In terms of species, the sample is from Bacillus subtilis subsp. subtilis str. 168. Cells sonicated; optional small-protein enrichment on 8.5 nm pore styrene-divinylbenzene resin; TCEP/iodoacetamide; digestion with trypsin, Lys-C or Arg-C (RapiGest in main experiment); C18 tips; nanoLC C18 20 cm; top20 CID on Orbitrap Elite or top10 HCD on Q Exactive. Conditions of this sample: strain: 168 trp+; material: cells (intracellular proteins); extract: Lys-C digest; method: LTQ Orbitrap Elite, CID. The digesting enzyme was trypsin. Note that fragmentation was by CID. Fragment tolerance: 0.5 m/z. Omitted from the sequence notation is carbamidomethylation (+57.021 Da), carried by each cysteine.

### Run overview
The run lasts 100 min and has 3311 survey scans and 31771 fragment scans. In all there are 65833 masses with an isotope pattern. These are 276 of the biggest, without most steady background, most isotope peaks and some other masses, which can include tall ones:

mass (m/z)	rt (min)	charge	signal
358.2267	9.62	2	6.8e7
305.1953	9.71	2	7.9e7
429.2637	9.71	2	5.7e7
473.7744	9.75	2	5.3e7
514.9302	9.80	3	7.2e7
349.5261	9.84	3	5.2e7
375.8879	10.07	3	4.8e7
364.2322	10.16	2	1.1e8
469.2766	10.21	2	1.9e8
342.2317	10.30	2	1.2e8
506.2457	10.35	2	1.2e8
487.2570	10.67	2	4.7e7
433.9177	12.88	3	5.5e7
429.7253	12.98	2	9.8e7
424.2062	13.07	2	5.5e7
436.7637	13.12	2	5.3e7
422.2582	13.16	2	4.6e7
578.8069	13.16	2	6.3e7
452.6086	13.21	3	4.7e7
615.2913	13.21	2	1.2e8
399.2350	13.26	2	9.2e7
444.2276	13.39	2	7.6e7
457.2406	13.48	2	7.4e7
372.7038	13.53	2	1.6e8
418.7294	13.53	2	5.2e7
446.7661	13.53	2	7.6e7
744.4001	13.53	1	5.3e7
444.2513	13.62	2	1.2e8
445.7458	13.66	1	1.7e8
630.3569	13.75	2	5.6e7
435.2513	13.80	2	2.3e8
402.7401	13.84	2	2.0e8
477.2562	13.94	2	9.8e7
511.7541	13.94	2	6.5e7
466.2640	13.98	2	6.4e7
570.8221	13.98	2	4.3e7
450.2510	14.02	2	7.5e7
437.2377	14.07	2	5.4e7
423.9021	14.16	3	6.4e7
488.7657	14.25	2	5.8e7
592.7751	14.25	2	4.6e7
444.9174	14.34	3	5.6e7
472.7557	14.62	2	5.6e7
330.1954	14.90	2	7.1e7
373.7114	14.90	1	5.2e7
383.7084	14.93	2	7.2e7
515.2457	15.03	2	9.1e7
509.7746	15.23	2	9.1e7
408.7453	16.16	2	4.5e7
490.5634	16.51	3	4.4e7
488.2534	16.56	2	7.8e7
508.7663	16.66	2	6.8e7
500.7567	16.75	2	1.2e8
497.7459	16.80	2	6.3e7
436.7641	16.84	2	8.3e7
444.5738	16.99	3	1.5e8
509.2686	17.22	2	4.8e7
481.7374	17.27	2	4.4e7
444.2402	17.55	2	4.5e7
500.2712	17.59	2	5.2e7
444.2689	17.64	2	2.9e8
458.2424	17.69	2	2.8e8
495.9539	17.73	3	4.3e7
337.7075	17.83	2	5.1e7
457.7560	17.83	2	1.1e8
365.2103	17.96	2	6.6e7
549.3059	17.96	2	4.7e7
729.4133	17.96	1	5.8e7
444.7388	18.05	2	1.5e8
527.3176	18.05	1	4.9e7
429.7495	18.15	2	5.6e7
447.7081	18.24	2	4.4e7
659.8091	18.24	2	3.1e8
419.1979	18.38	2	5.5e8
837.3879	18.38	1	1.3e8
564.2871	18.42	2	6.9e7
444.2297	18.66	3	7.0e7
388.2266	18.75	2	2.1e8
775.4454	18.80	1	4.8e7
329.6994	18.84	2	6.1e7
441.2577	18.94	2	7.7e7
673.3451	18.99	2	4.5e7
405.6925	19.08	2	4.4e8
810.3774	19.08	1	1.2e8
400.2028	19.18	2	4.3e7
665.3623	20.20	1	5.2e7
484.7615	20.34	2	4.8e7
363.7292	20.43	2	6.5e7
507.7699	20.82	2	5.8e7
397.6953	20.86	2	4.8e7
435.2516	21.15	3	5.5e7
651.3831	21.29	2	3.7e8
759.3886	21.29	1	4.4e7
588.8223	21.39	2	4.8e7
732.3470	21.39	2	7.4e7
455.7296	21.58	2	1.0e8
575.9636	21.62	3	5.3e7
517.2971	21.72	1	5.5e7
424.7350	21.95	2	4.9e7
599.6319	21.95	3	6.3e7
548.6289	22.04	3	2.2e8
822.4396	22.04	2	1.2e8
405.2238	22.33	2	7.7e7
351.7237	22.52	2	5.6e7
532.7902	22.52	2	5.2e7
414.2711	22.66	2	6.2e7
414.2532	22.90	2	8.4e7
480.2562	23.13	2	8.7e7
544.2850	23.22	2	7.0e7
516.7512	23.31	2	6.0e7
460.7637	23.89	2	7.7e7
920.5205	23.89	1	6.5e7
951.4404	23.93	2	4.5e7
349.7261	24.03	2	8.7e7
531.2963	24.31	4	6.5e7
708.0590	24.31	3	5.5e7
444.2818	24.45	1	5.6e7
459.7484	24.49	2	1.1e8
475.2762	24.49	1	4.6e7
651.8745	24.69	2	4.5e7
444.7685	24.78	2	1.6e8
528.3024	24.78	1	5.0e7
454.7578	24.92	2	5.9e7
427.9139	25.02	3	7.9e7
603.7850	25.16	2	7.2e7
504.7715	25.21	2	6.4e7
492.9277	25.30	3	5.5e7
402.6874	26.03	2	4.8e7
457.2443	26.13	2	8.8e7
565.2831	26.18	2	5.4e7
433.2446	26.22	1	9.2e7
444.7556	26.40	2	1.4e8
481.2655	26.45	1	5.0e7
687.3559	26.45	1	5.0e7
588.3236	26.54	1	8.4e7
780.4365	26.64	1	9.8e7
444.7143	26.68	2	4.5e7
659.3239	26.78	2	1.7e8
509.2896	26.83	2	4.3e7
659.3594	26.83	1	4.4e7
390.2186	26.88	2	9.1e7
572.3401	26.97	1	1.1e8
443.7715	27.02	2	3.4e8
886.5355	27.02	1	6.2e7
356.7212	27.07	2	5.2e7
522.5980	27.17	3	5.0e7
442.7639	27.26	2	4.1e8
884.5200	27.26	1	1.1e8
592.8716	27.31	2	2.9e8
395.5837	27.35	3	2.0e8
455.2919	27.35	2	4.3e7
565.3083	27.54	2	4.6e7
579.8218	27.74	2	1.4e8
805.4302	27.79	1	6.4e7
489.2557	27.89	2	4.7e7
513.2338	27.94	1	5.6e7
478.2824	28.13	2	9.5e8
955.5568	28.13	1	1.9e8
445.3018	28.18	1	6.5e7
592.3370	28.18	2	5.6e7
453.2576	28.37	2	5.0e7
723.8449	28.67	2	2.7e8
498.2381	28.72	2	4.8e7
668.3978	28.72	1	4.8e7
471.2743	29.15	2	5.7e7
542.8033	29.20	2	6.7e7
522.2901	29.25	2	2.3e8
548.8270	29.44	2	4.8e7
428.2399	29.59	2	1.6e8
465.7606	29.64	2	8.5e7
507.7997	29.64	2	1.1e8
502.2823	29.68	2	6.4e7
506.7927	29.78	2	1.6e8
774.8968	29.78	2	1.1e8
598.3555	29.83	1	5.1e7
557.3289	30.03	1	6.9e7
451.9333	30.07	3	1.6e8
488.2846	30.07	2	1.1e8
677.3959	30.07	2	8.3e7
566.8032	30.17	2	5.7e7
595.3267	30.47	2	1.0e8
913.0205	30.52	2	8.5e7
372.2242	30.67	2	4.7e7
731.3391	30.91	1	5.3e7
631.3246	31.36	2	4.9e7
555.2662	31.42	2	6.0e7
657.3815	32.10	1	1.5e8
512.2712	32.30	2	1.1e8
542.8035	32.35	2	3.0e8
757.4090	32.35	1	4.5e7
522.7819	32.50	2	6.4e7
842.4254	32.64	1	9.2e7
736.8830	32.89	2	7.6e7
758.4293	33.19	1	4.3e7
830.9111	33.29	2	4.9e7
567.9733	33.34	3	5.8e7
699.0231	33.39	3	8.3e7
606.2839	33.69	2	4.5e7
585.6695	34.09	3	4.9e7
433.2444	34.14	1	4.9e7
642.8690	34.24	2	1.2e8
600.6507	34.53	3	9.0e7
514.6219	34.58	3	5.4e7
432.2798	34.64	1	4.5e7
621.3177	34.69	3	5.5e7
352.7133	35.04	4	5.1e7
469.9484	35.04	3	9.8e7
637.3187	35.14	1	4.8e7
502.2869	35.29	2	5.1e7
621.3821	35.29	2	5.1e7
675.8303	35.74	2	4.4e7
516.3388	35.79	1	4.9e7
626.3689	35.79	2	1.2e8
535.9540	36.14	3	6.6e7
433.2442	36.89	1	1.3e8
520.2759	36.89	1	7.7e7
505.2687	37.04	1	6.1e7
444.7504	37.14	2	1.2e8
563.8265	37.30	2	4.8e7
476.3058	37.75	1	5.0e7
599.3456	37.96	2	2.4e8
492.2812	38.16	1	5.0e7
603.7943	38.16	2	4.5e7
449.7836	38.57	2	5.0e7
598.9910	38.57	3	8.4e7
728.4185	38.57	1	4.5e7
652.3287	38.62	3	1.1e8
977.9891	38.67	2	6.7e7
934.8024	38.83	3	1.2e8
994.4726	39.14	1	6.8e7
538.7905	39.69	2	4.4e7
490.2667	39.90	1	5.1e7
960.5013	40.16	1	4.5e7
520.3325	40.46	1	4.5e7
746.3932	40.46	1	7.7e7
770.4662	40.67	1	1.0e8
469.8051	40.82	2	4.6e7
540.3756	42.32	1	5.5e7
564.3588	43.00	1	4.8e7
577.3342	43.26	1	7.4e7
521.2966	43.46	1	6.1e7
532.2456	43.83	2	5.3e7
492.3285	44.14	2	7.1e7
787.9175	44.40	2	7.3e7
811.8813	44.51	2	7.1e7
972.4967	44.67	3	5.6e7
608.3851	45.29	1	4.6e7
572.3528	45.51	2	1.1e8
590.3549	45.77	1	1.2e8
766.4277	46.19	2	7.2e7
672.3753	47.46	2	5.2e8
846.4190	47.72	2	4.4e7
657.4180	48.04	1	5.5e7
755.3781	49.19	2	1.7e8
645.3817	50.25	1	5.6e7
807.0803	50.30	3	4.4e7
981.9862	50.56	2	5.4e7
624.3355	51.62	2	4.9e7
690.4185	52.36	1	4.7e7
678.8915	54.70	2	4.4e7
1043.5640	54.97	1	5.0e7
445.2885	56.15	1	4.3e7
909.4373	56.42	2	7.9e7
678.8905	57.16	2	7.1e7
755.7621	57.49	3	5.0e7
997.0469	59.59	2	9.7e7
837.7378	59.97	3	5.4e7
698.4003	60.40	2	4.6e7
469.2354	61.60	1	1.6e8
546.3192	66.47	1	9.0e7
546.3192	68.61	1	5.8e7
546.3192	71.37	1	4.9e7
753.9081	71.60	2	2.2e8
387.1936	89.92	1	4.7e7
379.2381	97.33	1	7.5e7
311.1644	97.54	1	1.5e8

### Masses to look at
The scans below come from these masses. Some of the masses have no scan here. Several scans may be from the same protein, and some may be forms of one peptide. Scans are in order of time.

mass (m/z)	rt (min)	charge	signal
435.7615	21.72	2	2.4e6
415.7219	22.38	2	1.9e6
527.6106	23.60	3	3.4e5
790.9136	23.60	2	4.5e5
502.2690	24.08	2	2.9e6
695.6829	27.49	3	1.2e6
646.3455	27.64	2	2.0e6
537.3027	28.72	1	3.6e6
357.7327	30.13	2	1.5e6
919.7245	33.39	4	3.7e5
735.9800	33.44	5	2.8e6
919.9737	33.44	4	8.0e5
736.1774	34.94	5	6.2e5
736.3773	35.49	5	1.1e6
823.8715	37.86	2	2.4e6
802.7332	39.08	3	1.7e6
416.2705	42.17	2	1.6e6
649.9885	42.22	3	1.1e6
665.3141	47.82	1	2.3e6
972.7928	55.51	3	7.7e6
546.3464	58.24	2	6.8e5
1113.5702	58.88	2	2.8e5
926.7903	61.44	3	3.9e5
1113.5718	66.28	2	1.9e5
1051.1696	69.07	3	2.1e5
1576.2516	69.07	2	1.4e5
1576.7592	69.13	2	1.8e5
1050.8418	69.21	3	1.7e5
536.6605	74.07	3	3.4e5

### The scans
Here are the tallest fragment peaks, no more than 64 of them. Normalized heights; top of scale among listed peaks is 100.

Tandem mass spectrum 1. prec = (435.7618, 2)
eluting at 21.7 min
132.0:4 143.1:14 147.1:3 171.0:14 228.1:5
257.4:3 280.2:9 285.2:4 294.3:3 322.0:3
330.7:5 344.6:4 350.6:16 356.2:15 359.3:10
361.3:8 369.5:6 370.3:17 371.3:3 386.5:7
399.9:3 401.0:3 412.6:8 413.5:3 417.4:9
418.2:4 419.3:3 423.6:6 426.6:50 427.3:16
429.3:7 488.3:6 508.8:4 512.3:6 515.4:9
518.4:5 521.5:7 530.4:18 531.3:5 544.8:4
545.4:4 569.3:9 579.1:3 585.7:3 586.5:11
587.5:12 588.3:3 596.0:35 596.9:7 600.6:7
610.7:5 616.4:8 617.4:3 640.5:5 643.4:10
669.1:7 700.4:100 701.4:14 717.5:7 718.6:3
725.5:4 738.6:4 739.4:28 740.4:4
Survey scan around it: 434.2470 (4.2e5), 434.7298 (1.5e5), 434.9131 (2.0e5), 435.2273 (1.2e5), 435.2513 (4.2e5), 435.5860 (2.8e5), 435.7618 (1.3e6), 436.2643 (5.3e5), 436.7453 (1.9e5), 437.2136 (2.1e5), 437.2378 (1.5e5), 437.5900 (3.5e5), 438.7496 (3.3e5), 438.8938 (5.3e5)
Sequence: GIGGARAGVL
Conf.: 0.99
Source protein: Ketol-acid reductoisomerase (NADP(+)) (ilvC, P37253)
Interpreted peaks: 700.4 y8 | 426.6 precursor-H2O(2+) | 739.4 b9 | 370.3 b9(2+) | 356.2 b5 | 701.4 y8 isotope | 143.1 a2 | 171.0 b2 | 586.5 y6 | 359.3 y4 | 643.4 y7 | 515.4 y5 | 569.3 y6-NH3 | 512.3 b6 | 640.5 b8 | 228.1 b3 | 132.0 y1 | 740.4 b9 isotope | 285.2 b4

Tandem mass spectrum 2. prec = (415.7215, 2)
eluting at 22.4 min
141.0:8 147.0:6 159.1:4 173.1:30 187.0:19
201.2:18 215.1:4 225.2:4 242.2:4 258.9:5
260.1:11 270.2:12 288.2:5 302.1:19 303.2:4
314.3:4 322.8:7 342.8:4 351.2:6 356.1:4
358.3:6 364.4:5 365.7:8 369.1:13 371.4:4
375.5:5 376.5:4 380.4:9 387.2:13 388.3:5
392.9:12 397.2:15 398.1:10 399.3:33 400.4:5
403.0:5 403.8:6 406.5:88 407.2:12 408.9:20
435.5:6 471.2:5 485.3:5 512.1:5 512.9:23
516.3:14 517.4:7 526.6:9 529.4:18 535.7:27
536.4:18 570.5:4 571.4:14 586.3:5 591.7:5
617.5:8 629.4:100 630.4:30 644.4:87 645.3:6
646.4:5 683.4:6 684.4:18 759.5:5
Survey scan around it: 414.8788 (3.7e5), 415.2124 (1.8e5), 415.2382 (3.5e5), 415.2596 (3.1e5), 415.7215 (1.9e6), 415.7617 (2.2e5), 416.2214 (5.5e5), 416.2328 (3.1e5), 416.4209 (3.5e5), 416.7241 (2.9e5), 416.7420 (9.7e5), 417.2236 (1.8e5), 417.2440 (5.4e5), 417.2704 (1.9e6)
Sequence: ADDIRLQ
Conf.: 0.95
Source protein: Uncharacterized protein YceH (yceH, O34833)
Interpreted peaks: 406.5 precursor-H2O(2+) | 644.4 y5 | 399.3 y3-NH3 | 187.0 b2 | 302.1 b3 | 684.4 b6 | 529.4 y4 | 397.2 b4-H2O | 571.4 b5 | 387.2 a4 | 260.1 y2 | 380.4 y6(2+) | 645.3 y5 isotope | 147.0 y1 | 759.5 y6 | 400.4 y3-NH3 isotope | 159.1 a2 | 242.2 y2-H2O

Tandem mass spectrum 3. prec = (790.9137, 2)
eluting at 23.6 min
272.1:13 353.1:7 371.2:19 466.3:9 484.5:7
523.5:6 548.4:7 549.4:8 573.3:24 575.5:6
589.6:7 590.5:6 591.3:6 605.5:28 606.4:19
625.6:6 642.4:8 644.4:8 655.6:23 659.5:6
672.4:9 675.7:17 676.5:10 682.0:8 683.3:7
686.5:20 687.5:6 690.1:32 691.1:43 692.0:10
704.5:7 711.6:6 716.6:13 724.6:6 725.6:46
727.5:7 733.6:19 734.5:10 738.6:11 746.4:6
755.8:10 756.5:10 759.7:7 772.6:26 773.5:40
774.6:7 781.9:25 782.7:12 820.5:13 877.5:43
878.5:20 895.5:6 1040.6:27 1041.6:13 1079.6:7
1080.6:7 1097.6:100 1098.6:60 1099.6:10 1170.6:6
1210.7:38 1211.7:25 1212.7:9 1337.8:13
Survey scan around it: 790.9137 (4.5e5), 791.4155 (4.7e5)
Sequence: TVAVIGYGSQGHAHAL
Conf.: 0.99
Source protein: Ketol-acid reductoisomerase (NADP(+)) (ilvC, P37253)
Interpreted peaks: 1097.6 y11 | 1098.6 y11 isotope | 725.6 b15(2+) | 877.5 y9 | 691.1 y14(2+) | 1210.7 y12 | 690.1 b14(2+) | 605.5 y6 | 1040.6 y10 | 781.9 precursor-H2O(2+) | 1211.7 y12 isotope | 655.6 y13(2+) | 878.5 y9 isotope | 686.5 b7-H2O | 371.2 b4 | 733.6 y7 | 272.1 b3 | 820.5 y8 | 1041.6 y10 isotope | 734.5 y7 isotope | 466.3 b5-H2O | 549.4 y11(2+) | 1079.6 y11-H2O | 548.4 y5 | 353.1 b4-H2O | 704.5 b7 | 484.5 b5 | 1170.6 b12 | 687.5 b7-H2O isotope | 523.5 b6-H2O

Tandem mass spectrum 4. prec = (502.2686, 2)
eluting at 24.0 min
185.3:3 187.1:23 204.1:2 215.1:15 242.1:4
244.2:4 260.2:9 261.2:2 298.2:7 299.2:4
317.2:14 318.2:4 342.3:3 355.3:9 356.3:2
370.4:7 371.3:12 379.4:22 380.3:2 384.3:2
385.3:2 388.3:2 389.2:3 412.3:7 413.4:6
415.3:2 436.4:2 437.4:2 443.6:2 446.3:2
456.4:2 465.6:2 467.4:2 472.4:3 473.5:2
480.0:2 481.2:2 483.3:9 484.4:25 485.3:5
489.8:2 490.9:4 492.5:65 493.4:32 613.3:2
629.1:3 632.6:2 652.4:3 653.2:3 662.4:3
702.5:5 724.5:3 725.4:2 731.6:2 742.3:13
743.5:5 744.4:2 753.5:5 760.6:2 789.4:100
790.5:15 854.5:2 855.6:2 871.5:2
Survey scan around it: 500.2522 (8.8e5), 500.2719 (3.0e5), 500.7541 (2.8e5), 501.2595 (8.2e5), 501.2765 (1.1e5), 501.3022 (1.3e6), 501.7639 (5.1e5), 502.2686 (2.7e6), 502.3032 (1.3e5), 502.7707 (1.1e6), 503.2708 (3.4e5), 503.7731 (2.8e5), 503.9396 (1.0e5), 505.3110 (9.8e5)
Sequence: TISTEDLPK
Conf.: 0.35
Source protein: Putative quinone oxidoreductase YhfP (yhfP, O07615), if the peptide is right
Interpreted peaks: 789.4 y7 | 187.1 a2 | 215.1 b2 | 790.5 y7 isotope | 742.3 b7-H2O | 743.5 b7-H2O isotope | 702.5 y6 | 244.2 y2 | 472.4 y4 | 385.3 b4-H2O

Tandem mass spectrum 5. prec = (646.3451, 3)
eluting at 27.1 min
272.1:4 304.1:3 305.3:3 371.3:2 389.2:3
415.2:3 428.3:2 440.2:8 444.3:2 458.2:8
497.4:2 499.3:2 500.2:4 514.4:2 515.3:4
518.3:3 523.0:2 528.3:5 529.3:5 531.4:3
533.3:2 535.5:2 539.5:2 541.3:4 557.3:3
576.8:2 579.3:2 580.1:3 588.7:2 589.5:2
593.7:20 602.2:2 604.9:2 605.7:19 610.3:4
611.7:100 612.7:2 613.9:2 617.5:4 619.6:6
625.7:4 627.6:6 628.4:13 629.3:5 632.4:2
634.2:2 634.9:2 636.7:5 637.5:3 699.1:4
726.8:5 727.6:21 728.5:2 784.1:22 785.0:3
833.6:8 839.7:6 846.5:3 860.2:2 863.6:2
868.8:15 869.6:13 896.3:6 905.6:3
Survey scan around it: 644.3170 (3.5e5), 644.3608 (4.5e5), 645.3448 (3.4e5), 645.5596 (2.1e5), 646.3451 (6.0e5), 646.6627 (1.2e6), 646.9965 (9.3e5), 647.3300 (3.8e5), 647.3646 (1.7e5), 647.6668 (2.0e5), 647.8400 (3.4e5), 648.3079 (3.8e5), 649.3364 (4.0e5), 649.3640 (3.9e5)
Compared with scan 3, the neutral mass is about 356.20 Da heavier. Shared peaks include scan 3's b3 and b4. Shifted by that mass, divided by the ion's charge: scan 3's y11(2+) to 727.6 (y14(2+) here), y13(2+) to 833.6 (y16(2+) here), y14(2+) to 868.8 (y17(2+) here).
Sequence: TVAVIGYGSQGHAHALN(+0.98)LK
Conf.: 0.50
Not ruled out: TVAVIGYGSQ(+0.98)GHAHALNLK - 0.40
Source protein: Ketol-acid reductoisomerase (NADP(+)) (ilvC, P37253)
Interpreted peaks, assuming the first: 784.1 y15(2+) | 727.6 y14(2+) | 868.8 y17(2+) | 833.6 y16(2+) | 272.1 b3 | 617.5 y12(2+) | 371.3 b4

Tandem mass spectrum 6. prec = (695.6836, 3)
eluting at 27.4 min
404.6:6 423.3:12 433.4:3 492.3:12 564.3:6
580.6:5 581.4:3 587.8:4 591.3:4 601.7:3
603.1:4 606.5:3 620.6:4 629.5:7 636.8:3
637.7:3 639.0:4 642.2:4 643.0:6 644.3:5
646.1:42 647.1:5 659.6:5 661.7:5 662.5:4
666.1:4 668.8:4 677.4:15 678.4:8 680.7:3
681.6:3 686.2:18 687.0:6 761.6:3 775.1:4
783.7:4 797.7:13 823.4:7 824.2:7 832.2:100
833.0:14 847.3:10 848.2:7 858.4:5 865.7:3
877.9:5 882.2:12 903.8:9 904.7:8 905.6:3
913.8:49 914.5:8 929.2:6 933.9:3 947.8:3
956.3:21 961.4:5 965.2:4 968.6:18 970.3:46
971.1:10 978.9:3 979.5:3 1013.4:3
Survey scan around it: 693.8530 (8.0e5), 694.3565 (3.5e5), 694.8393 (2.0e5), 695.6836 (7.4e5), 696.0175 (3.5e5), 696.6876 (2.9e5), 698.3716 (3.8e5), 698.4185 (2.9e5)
Sequence: RGYDVVASTGNREAADYLK
Conf.: 0.99
Source protein: Putative quinone oxidoreductase YhfP (yhfP, O07615)
Interpreted peaks: 832.2 b16(2+) | 913.8 b17(2+) | 970.3 b18(2+) | 956.3 y18-H2O(2+) | 797.7 y15(2+) | 423.3 y3 | 492.3 b4 | 761.6 b7

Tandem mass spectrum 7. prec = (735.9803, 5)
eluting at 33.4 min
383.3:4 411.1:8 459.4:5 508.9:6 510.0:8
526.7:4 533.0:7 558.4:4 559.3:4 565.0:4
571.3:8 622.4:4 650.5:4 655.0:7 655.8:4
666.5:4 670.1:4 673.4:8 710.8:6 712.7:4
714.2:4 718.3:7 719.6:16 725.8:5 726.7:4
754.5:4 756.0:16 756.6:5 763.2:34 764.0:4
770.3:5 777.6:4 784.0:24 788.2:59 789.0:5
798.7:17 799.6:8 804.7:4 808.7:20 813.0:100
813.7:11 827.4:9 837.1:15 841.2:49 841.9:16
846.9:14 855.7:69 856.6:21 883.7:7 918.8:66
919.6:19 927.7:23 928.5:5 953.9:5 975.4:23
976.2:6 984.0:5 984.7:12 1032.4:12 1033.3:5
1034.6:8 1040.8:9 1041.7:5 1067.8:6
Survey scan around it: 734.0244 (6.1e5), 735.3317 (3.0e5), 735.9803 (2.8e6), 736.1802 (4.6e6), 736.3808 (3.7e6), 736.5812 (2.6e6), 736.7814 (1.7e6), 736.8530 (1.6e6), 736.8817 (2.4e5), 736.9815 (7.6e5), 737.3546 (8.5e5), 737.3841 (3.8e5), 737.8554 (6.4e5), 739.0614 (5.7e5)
Sequence: EWIVENQVNRPRFNAINASENEHQIEVVGRK
Conf.: 0.90
Source protein: Ketol-acid reductoisomerase (NADP(+)) (ilvC, P37253)
Interpreted peaks: 855.7 y15(2+) or y22(3+) | 763.2 y13(2+) | 927.7 b15(2+) | 798.7 y14(2+) | 719.6 y12(2+) | 984.0 b16(2+) | 459.4 y4 | 558.4 y5

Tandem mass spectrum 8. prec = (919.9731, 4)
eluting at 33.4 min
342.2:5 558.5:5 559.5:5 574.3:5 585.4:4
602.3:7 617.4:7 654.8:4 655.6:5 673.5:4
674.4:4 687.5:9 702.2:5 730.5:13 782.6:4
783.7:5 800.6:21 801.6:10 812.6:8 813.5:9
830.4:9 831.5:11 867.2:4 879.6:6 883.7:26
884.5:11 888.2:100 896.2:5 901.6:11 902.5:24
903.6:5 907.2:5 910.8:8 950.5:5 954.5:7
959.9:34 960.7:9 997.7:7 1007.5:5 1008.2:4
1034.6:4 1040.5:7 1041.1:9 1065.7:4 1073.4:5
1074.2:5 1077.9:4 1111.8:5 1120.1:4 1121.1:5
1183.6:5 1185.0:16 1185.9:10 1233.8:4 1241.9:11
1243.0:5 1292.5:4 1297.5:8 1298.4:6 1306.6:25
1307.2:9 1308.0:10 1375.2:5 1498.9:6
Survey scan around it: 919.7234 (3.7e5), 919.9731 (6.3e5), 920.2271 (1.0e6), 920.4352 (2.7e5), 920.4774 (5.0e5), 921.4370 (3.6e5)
Sequence: EWIVENQ(+0.98)VNRPRFNAINASENEHQIEVVGRK
Conf.: 0.25
Not ruled out: EWIVEN(+0.98)QVNRPRFNAINASENEHQIEVVGRK - 0.25; EWIVENQVN(+0.98)RPRFNAINASENEHQIEVVGRK - 0.10; EWIVENQVNRPRFNAINASENEHQIEVVGRK at M+1 - 0.10
Source protein: Ketol-acid reductoisomerase (NADP(+)) (ilvC, P37253), if the peptide is right
Interpreted peaks, assuming the first: 959.9 b24(3+) | 1306.6 b22(2+) | 800.6 y7 | 1185.0 b20(2+) | 1241.9 b21(2+) | 801.6 y7 isotope | 687.5 y6 | 1375.2 b23(2+) | 558.5 y5 | 342.2 y3-H2O | 1065.7 y9 | 654.8 y11(2+)

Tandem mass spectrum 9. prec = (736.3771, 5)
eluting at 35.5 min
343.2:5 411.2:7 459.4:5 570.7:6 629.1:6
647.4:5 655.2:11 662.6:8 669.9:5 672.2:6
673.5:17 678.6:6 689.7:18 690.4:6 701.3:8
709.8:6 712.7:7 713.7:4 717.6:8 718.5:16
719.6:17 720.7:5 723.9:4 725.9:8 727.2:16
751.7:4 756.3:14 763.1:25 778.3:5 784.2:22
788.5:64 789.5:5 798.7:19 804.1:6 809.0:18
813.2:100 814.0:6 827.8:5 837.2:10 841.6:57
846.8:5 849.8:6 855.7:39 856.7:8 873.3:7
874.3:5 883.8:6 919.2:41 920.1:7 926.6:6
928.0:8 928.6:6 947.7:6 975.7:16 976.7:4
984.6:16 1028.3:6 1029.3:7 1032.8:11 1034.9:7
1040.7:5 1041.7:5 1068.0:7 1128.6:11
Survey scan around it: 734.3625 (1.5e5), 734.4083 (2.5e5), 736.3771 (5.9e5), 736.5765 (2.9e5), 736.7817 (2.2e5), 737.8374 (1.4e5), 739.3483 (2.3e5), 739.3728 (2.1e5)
Sequence: EWIVEN(+0.98)QVNRPRFNAINASENEHQIEVVGRK at M+1
Conf.: 0.35
Not ruled out: EWIVEN(+0.98)QVNRPRFNAINASEN(+0.98)EHQIEVVGRK - 0.05; EWIVENQ(+0.98)VNRPRFNAINASEN(+0.98)EHQIEVVGRK - 0.05; EWIVENQVN(+0.98)RPRFNAINASEN(+0.98)EHQIEVVGRK - 0.05
Source protein: Ketol-acid reductoisomerase (NADP(+)) (ilvC, P37253), if the peptide is right
Interpreted peaks, assuming the first: 919.2 b15-H2O(2+) | 855.7 y15(2+) or y22(3+) | 763.1 y13(2+) | 798.7 y14(2+) | 719.6 y12(2+) | 975.7 b16-H2O(2+) | 984.6 b16(2+) | 718.5 b18(3+) | 1032.8 b17-H2O(2+) | 655.2 y11(2+) | 928.0 b15(2+) | 411.2 b3-H2O | 928.6 y8 | 947.7 y17(2+) | 343.2 y3-NH3 | 459.4 y4

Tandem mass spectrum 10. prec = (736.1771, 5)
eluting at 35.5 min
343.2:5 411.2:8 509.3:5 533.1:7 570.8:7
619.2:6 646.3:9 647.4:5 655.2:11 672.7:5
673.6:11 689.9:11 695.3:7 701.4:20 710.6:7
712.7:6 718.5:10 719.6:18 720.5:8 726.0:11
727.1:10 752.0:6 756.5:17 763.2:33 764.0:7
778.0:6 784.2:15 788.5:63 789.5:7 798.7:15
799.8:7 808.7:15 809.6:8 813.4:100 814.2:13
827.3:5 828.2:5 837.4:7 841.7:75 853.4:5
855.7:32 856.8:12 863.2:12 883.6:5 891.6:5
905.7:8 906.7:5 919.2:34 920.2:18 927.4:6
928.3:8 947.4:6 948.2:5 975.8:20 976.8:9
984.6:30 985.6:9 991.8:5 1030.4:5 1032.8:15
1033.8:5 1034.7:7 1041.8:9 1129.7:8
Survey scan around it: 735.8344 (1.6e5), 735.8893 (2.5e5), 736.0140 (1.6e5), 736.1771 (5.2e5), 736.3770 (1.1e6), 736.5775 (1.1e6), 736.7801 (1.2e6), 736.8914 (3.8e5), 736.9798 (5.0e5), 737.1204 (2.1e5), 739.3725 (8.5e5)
Sequence: EWIVENQVNRPRFNAIN(+0.98)ASENEHQIEVVGRK
Conf.: 0.15
Not ruled out: EWIVEN(+0.98)QVNRPRFNAINASENEHQIEVVGRK - 0.15; EWIVENQ(+0.98)VNRPRFNAINASENEHQIEVVGRK - 0.10; EWIVENQVN(+0.98)RPRFNAINASENEHQIEVVGRK - 0.10
Source protein: Ketol-acid reductoisomerase (NADP(+)) (ilvC, P37253), if the peptide is right
Interpreted peaks, assuming the first: 763.2 y13(2+) | 855.7 y15(2+) or y22(3+) | 719.6 y12(2+) or y19(3+) | 798.7 y14(2+) | 655.2 y11(2+) | 718.5 b18(3+) | 1041.8 b17(2+) | 411.2 b3-H2O | 343.2 y3-NH3

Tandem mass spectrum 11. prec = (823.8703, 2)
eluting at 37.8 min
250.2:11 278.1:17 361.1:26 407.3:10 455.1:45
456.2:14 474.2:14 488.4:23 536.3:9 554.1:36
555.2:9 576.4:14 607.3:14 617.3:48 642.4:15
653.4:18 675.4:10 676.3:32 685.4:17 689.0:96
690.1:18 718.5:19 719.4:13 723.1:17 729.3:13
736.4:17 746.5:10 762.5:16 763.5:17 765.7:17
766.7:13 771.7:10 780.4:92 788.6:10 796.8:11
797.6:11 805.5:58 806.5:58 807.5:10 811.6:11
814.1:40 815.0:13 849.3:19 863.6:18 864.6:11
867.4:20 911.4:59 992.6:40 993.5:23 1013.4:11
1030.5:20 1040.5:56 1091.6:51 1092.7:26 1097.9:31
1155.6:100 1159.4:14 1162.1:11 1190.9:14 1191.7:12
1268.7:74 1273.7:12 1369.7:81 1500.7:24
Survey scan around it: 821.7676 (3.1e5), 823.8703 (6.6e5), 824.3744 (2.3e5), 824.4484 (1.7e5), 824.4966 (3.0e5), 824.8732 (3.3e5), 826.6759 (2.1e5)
Sequence: NYTLDEMYENNIK
Conf.: 0.99
Source protein: Uncharacterized protein YceH (yceH, O34833)
Interpreted peaks: 1155.6 y9 | 780.4 y6 | 1369.7 y11 | 1268.7 y10 | 911.4 y7 | 1040.5 y8 | 617.3 y5 | 1500.7 b12 | 488.4 y4 | 1030.5 b8 | 867.4 b7 | 278.1 b2 | 685.4 y11(2+) | 736.4 b6 | 607.3 b5 | 474.2 b4-H2O | 1159.4 b9 | 1273.7 b10 | 250.2 a2 | 1013.4 b8-NH3

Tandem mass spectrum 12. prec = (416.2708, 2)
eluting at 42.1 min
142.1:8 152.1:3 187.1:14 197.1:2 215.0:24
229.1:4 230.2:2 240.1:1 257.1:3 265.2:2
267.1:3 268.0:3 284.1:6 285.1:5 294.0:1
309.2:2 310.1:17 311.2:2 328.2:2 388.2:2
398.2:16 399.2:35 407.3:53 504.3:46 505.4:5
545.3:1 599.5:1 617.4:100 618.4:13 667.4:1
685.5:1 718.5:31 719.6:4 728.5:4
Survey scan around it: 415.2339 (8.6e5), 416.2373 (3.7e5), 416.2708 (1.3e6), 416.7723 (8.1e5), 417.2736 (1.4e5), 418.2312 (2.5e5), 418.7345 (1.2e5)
Sequence: ITIPIFK
Conf.: 0.99
Source protein: Uncharacterized protein YceH (yceH, O34833)
Interpreted peaks: 617.4 y5 | 504.3 y4 | 718.5 y6 | 215.0 b2 | 310.1 b3-H2O | 187.1 a2 | 618.4 y5 isotope | 505.4 y4 isotope | 719.6 y6 isotope | 309.2 y5(2+) | 197.1 b2-H2O | 667.4 b6-H2O | 685.5 b6

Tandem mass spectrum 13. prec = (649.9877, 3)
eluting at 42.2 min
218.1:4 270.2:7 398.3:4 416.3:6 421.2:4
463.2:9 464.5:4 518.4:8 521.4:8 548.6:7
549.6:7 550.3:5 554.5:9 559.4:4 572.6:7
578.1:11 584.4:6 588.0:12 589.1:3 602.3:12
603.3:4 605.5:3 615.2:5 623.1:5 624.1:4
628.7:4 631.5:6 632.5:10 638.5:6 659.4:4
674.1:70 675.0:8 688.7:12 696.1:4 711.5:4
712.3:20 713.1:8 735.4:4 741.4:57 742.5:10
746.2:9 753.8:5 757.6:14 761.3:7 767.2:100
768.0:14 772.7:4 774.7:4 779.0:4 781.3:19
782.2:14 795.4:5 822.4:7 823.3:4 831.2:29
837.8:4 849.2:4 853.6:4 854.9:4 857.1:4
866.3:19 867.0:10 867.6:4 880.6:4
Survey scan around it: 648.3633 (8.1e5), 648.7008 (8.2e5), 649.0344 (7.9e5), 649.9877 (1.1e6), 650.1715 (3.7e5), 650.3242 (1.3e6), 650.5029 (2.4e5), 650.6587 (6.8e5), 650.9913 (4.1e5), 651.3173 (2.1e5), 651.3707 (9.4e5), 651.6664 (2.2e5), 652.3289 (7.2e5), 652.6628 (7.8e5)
Sequence: DTAQWGDFVSGPRVVDAK
Conf.: 0.90
Source protein: Ketol-acid reductoisomerase (NADP(+)) (ilvC, P37253)
Interpreted peaks: 767.2 y14(2+) | 674.1 y13(2+) | 831.2 y15(2+) | 866.3 y16(2+) or b16(2+) | 602.3 b5 | 588.0 y11(2+) | 578.1 y16(3+) | 746.2 a7 | 554.5 b10(2+) or y15(3+) | 416.3 b4 | 603.3 b5 isotope | 659.4 b6 | 218.1 y2

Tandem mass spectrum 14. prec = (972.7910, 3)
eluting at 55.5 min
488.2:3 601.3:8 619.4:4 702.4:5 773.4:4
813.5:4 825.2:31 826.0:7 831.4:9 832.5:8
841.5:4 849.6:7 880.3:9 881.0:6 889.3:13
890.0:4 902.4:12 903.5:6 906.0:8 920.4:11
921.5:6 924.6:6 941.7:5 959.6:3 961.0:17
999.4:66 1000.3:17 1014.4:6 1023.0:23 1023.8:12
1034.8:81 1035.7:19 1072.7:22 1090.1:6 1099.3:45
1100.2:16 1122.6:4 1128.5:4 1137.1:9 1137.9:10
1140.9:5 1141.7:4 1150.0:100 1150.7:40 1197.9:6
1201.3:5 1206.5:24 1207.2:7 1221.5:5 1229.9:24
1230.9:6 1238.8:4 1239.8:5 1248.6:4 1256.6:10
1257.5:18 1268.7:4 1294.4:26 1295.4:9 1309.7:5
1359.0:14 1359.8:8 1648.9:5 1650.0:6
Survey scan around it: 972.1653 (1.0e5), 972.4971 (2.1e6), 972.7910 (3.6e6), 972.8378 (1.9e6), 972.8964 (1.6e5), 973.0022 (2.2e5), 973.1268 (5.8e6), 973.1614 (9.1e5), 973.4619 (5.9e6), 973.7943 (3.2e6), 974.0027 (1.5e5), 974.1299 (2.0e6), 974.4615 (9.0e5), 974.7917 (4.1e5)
Sequence: AGFETLTEAGYQPELAYFECLHELK
Conf.: 0.90
Source protein: Ketol-acid reductoisomerase (NADP(+)) (ilvC, P37253)
Interpreted peaks: 1150.0 y19(2+) | 1034.8 y17(2+) | 999.4 y16(2+) | 1099.3 y18(2+) | 825.2 y13(2+) | 1206.5 y20(2+) | 889.3 y14(2+) | 902.4 b9-H2O | 920.4 b9 | 1256.6 y21(2+) | 880.3 y14-H2O(2+) or y14-NH3(2+) | 601.3 b6-H2O | 849.6 b8 | 903.5 b9-H2O isotope | 1650.0 y13 isotope | 1090.1 y18-H2O(2+) | 702.4 b7-H2O | 1648.9 y13 | 1309.7 y10 | 1221.5 y9-NH3 | 1122.6 b11-H2O | 619.4 b6 | 1268.7 b12 | 488.2 b5-H2O | 959.6 b10-H2O

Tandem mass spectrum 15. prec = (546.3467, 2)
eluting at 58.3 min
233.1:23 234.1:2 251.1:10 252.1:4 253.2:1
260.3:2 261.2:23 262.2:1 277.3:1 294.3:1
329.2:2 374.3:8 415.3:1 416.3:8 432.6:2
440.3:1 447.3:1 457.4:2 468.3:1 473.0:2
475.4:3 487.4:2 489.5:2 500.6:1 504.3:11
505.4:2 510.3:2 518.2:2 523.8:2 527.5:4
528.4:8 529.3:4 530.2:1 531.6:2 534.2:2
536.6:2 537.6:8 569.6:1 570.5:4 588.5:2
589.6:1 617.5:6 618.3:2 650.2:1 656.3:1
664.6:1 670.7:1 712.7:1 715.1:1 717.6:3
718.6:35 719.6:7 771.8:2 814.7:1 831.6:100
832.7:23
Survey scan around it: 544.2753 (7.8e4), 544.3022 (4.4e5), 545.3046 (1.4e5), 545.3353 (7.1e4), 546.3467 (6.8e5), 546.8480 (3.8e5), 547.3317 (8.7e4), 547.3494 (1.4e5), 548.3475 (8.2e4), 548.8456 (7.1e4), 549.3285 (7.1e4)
Compared with scan 12, the neutral mass is about 260.15 Da heavier. Recurring here: scan 12's y4, y5 and y6. Shifted by that mass: that scan's b2 to 475.4 (b4 here).
Sequence: FIITIPIFK
Conf.: 0.99
Source protein: Uncharacterized protein YceH (yceH, O34833)
Interpreted peaks: 831.6 y7 | 718.6 y6 | 832.7 y7 isotope | 261.2 b2 | 233.1 a2 | 504.3 y4 | 374.3 b3 | 537.6 precursor-H2O(2+) | 416.3 y7(2+) | 719.6 y6 isotope | 617.5 y5 | 570.5 b5-H2O | 475.4 b4 | 473.0 y8(2+) | 588.5 b5 | 457.4 b4-H2O | 618.3 y5 isotope | 505.4 y4 isotope

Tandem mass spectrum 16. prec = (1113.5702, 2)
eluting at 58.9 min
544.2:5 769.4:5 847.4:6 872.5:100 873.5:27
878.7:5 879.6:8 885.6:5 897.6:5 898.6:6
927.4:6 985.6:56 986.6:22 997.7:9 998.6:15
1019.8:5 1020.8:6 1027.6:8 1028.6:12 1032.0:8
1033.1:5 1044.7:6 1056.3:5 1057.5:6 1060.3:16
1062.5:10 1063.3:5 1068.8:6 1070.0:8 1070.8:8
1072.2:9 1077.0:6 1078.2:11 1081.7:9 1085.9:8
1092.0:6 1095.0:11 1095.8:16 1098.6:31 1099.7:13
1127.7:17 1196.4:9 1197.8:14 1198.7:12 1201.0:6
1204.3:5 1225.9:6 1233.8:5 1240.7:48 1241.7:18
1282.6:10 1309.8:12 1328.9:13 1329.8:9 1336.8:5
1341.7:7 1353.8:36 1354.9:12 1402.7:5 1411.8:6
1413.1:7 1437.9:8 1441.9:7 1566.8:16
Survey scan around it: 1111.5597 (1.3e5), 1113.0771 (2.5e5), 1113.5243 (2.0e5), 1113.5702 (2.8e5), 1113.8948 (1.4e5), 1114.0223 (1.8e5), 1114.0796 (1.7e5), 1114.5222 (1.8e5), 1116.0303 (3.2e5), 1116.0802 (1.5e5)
Sequence: EAAAQAEIIMVLLPDEQQQK at M+1
Conf.: 0.70
Source protein: Ketol-acid reductoisomerase (NADP(+)) (ilvC, P37253), if the peptide is right
Interpreted peaks: 872.5 y7 | 985.6 y8 | 1240.7 b12 | 1353.8 b13 | 1098.6 y9 | 873.5 y7 isotope | 986.6 y8 isotope | 1241.7 b12 isotope | 1127.7 b11 | 1197.8 y10 | 1099.7 y9 isotope | 1328.9 y11 | 1354.9 b13 isotope | 1198.7 y10 isotope | 1028.6 b10 | 1329.8 y11 isotope | 1081.7 y9-NH3 | 879.6 b9-H2O | 1441.9 y12 | 897.6 b9 | 1336.8 b13-NH3

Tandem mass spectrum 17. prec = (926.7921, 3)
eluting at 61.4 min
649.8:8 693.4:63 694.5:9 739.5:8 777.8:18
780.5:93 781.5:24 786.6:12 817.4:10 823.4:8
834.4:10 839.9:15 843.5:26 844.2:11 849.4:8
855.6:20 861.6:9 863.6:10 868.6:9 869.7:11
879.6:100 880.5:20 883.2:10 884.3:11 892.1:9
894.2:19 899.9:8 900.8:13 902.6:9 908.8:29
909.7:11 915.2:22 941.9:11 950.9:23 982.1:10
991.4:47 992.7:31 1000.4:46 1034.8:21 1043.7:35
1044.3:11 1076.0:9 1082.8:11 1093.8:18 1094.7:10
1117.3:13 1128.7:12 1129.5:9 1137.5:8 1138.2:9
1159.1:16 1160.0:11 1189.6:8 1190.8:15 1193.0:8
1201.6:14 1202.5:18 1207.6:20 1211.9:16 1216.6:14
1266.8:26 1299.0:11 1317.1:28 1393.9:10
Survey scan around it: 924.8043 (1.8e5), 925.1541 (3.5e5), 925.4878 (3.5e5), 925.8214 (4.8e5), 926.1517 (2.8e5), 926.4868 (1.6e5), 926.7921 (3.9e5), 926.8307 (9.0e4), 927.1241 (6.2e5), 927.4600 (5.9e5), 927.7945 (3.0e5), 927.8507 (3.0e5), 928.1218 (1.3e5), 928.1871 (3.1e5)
Sequence: GRPSIDIETIESSWNTIVSGMQETK
Conf.: 0.99
Source protein: Uncharacterized protein YceH (yceH, O34833)
Interpreted peaks: 879.6 y8 | 780.5 y7 | 693.4 y6 | 991.4 b18-H2O(2+) | 1000.4 b18(2+) | 1043.7 b19(2+) | 992.7 y9 | 843.5 b15(2+) | 781.5 y7 isotope | 1034.8 b19-H2O(2+) | 880.5 y8 isotope | 1207.6 y11 | 894.2 b16(2+) | 1093.8 y10 | 786.6 b14(2+) | 1393.9 y12 | 1094.7 y10 isotope | 868.6 b8 | 694.5 y6 isotope | 1189.6 y11-H2O | 1137.5 b21(2+) | 739.5 b7 | 649.8 b12(2+) | 849.4 y15(2+)

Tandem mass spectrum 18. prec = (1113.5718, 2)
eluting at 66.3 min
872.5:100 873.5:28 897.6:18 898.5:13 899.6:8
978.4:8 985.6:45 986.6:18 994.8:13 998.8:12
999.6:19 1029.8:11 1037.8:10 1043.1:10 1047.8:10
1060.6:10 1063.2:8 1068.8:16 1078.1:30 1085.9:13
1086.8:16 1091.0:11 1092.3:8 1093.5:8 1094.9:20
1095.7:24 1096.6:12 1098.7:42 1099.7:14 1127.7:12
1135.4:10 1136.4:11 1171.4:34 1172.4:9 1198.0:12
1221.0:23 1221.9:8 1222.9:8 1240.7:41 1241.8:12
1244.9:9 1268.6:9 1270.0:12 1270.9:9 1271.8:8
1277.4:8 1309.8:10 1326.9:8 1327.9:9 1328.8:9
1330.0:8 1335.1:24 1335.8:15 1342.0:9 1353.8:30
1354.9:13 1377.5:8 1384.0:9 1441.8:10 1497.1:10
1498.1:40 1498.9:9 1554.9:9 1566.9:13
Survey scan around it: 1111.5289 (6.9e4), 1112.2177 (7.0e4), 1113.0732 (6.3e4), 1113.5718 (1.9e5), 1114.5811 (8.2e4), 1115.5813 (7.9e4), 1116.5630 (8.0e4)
Sequence: EAAAQAEIIMVLLPDEQQQK at M+1
Conf.: 0.65
Source protein: Ketol-acid reductoisomerase (NADP(+)) (ilvC, P37253), if the peptide is right
Interpreted peaks: 872.5 y7 | 985.6 y8 | 1098.7 y9 | 1240.7 b12 | 1353.8 b13 | 873.5 y7 isotope | 897.6 b9 | 986.6 y8 isotope | 1335.8 b13-H2O | 1099.7 y9 isotope | 1354.9 b13 isotope | 898.5 b9 isotope | 1127.7 b11 | 1241.8 b12 isotope | 1441.8 y12 | 1554.9 y13 | 1328.8 y11

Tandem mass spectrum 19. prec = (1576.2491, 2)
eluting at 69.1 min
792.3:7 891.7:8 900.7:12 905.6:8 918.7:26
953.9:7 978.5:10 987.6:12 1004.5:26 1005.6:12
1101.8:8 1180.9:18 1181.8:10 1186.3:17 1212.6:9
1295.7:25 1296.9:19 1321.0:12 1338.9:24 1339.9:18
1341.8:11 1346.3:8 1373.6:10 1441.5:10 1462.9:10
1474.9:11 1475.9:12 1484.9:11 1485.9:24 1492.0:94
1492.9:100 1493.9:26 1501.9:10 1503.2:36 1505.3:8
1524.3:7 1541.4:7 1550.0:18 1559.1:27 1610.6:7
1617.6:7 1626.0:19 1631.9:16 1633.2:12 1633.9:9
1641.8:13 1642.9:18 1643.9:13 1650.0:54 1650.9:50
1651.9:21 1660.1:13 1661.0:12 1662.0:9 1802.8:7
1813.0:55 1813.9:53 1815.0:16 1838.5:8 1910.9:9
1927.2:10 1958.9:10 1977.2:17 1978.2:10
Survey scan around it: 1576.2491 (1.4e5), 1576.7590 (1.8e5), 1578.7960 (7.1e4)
Sequence: LLEWAEYVGNYYGTPVDYVEQTLQDGK at M+1
Conf.: 0.85
Source protein: Guanylate kinase (gmk, O34328)
Interpreted peaks: 1492.9 y13 isotope | 1492.0 y13 | 1813.0 y16 | 1650.0 y15 | 1813.9 y16 isotope | 1650.9 y15 isotope | 1559.1 b13 | 918.7 y8 | 1004.5 b8 | 1295.7 y11 | 1338.9 b11 | 1296.9 y11 isotope | 1339.9 b11 isotope | 1642.9 b14-NH3 | 1180.9 y10 | 1631.9 y15-H2O or a14 | 1643.9 b14-NH3 isotope | 1660.1 b14 | 1005.6 b8 isotope | 1321.0 b11-H2O | 1475.9 y13-NH3 isotope | 1661.0 b14 isotope | 900.7 y8-H2O | 1484.9 b12-NH3 | 1474.9 y13-NH3 | 1462.9 y25(2+) | 1501.9 b12 | 1181.8 y10 isotope | 905.6 b7

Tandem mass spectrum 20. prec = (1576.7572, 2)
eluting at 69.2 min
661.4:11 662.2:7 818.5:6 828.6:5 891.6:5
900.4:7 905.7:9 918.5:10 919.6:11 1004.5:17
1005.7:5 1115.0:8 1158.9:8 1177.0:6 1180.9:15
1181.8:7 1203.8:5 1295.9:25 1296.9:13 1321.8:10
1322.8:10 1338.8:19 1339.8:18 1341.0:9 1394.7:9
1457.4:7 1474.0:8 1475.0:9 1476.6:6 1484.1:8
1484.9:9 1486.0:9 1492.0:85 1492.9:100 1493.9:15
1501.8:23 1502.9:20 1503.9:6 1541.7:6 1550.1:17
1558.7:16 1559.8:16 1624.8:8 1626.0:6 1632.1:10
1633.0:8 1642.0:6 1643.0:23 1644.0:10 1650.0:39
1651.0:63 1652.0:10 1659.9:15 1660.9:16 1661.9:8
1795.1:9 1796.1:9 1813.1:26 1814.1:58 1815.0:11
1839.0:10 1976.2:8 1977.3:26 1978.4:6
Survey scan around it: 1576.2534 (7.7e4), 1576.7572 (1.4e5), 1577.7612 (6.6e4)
Sequence: LLEWAEYVGNYYGTPVDYVEQTLQDGK at M+2
Conf.: 0.85
Source protein: Guanylate kinase (gmk, O34328)
Interpreted peaks: 1492.0 y13 | 1650.0 y15 | 1813.1 y16 | 1295.9 y11 | 1643.0 b14-NH3 | 1501.8 b12 | 1502.9 b12 isotope | 1338.8 b11 | 1339.8 b11 isotope | 1004.5 b8 | 1558.7 b13 | 1660.9 b14 isotope | 1559.8 b13 isotope | 1659.9 b14 | 1180.9 y10 | 1296.9 y11 isotope | 661.4 y6 | 1322.8 b11-NH3 isotope | 918.5 y8 | 1321.8 b11-NH3 | 1644.0 b14-NH3 isotope | 1839.0 b16-NH3 | 1484.9 b12-NH3 | 1486.0 b12-NH3 isotope | 1475.0 y13-NH3 | 1796.1 y16-H2O isotope | 905.7 b7 | 1795.1 y16-H2O | 1394.7 y12 | 1158.9 b10-NH3 | 1976.2 y17 | 1181.8 y10 isotope | 1541.7 b13-NH3 | 1642.0 b14-H2O | 1005.7 b8 isotope

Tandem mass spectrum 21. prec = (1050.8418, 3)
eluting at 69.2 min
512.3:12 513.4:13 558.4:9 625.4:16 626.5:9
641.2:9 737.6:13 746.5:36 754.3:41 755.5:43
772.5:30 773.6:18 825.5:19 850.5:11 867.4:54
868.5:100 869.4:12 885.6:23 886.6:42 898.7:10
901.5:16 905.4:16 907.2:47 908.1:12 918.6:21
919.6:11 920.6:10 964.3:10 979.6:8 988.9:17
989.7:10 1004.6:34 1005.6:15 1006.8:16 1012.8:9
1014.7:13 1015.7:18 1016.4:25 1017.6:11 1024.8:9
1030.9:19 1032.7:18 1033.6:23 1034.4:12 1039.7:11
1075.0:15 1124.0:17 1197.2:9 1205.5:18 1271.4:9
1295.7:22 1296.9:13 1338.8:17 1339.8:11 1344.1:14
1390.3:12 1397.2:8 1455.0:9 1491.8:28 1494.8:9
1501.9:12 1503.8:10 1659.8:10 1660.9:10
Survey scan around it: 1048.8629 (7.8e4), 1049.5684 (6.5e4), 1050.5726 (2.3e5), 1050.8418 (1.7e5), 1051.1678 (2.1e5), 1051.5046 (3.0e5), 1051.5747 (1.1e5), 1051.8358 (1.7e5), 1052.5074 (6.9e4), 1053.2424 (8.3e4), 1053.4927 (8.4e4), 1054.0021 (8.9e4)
Sequence: LLEWAEYVGNYYGTPVDYVEQTLQDGK
Conf.: 0.90
Source protein: Guanylate kinase (gmk, O34328)
Interpreted peaks: 907.2 y16(2+) | 746.5 y13(2+) | 1004.6 b8 | 1491.8 y13 | 1295.7 y11 | 918.6 y8 | 825.5 y15(2+) | 988.9 y17(2+) | 1338.8 b11 | 1124.0 y20(2+) | 901.5 y8-NH3 | 905.4 b7 | 1005.6 b8 isotope | 737.6 y13-H2O(2+) | 1501.9 b12 | 1339.8 b11 isotope | 1017.6 y9 | 919.6 y8 isotope | 1659.8 b14 | 1660.9 b14 isotope | 979.6 y17-H2O(2+)

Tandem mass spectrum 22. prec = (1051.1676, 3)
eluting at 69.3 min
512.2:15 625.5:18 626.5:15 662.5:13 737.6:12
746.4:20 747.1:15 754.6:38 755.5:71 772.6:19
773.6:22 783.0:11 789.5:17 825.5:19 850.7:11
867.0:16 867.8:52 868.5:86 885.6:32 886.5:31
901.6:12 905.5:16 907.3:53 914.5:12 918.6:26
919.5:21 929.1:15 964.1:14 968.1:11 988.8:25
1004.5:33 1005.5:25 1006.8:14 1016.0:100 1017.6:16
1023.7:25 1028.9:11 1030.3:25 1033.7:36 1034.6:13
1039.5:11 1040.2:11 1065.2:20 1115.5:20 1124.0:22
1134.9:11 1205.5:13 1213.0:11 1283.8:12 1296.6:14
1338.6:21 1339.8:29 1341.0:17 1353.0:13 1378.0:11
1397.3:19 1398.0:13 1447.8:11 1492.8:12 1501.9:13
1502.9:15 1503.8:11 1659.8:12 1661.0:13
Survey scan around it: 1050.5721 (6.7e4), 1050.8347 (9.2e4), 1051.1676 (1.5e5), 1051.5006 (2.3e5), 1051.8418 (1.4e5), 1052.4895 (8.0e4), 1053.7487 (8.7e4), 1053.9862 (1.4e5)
Sequence: LLEWAEYVGN(+0.98)YYGTPVDYVEQTLQDGK
Conf.: 0.30
Not ruled out: LLEWAEYVGNYYGTPVDYVEQTLQ(+0.98)DGK - 0.10; LLEWAEYVGNYYGTPVDYVEQ(+0.98)TLQDGK - 0.05
Source protein: Guanylate kinase (gmk, O34328), if the peptide is right
Interpreted peaks, assuming the first: 907.3 y16(2+) | 1033.7 a9 | 1004.5 b8 | 1339.8 b11 | 918.6 y8 | 988.8 y17(2+) | 1005.5 b8 isotope | 1124.0 y20(2+) | 746.4 y13(2+) | 825.5 y15(2+) | 1341.0 b11 isotope | 789.5 y7 | 1017.6 y9 | 905.5 b7 | 1502.9 b12 | 929.1 b16(2+) | 1296.6 b22(2+) or y23-H2O(2+) | 1205.5 y21(2+) | 901.6 y8-NH3 | 1503.8 b12 isotope

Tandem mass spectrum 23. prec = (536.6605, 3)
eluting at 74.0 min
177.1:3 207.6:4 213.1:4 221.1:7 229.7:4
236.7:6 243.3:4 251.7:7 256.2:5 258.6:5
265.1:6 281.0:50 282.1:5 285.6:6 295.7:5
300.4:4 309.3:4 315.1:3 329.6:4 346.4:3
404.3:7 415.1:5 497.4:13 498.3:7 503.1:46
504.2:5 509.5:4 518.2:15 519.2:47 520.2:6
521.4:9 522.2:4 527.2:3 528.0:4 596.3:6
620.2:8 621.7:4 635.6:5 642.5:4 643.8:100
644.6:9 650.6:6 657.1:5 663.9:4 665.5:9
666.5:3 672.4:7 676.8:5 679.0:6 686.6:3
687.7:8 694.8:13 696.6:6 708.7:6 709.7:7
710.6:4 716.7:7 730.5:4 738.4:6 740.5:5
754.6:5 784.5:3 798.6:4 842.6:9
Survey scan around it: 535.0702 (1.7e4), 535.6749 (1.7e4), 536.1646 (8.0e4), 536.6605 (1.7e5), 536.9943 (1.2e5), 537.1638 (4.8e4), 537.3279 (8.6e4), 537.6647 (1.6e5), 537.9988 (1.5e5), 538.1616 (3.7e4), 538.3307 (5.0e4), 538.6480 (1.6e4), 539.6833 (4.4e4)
Sequence: unknown

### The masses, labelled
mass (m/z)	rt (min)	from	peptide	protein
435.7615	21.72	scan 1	GIGGARAGVL	ilvC
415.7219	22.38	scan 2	ADDIRLQ	yceH
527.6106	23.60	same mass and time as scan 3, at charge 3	TVAVIGYGSQGHAHAL	ilvC
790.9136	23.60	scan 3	TVAVIGYGSQGHAHAL	ilvC
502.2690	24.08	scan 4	TISTEDLPK (only a guess)	yhfP, if the peptide is right
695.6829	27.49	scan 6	RGYDVVASTGNREAADYLK	yhfP
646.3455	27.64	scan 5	TVAVIGYGSQGHAHALN(+0.98)LK (site uncertain)	ilvC
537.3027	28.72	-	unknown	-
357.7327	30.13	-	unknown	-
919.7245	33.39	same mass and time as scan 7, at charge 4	EWIVENQVNRPRFNAINASENEHQIEVVGRK	ilvC
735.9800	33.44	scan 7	EWIVENQVNRPRFNAINASENEHQIEVVGRK	ilvC
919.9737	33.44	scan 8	EWIVENQ(+0.98)VNRPRFNAINASENEHQIEVVGRK (only a guess)	ilvC, if the peptide is right
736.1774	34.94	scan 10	EWIVENQVNRPRFNAIN(+0.98)ASENEHQIEVVGRK (only a guess)	ilvC, if the peptide is right
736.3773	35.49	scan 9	EWIVEN(+0.98)QVNRPRFNAINASENEHQIEVVGRK at M+1 (only a guess)	ilvC, if the peptide is right
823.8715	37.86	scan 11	NYTLDEMYENNIK	yceH
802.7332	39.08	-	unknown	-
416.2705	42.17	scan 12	ITIPIFK	yceH
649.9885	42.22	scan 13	DTAQWGDFVSGPRVVDAK	ilvC
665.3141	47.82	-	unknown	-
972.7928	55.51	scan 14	AGFETLTEAGYQPELAYFECLHELK	ilvC
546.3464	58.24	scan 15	FIITIPIFK	yceH
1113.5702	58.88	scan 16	EAAAQAEIIMVLLPDEQQQK at M+1 (uncertain)	ilvC, if the peptide is right
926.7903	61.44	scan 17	GRPSIDIETIESSWNTIVSGMQETK	yceH
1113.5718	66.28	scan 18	EAAAQAEIIMVLLPDEQQQK at M+1 (uncertain)	ilvC, if the peptide is right
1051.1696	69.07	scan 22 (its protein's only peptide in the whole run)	LLEWAEYVGN(+0.98)YYGTPVDYVEQTLQDGK (only a guess)	gmk, if the peptide is right (rests on one peptide)
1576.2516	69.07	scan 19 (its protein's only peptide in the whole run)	LLEWAEYVGNYYGTPVDYVEQTLQDGK at M+1	gmk (rests on one peptide)
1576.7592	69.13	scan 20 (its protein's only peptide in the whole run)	LLEWAEYVGNYYGTPVDYVEQTLQDGK at M+2	gmk (rests on one peptide)
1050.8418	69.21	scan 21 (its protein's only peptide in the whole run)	LLEWAEYVGNYYGTPVDYVEQTLQDGK	gmk (rests on one peptide)
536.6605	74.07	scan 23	unknown	-

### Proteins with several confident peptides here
- Scans 1, 3, 5, 7, 13 and 14: 6 peptides of Ketol-acid reductoisomerase (NADP(+)) (ilvC, P37253). These scans cover residues 19-37, 170-179, 208-232, 252-269 and 289-319 of its 342 residues. Scans 8, 9, 10, 16 and 18 may belong here too.
- Scans 2, 11, 12, 15 and 17: 5 peptides of Uncharacterized protein YceH (yceH, O34833). These scans cover residues 22-28, 149-161, 251-259 and 308-332 of its 363 residues.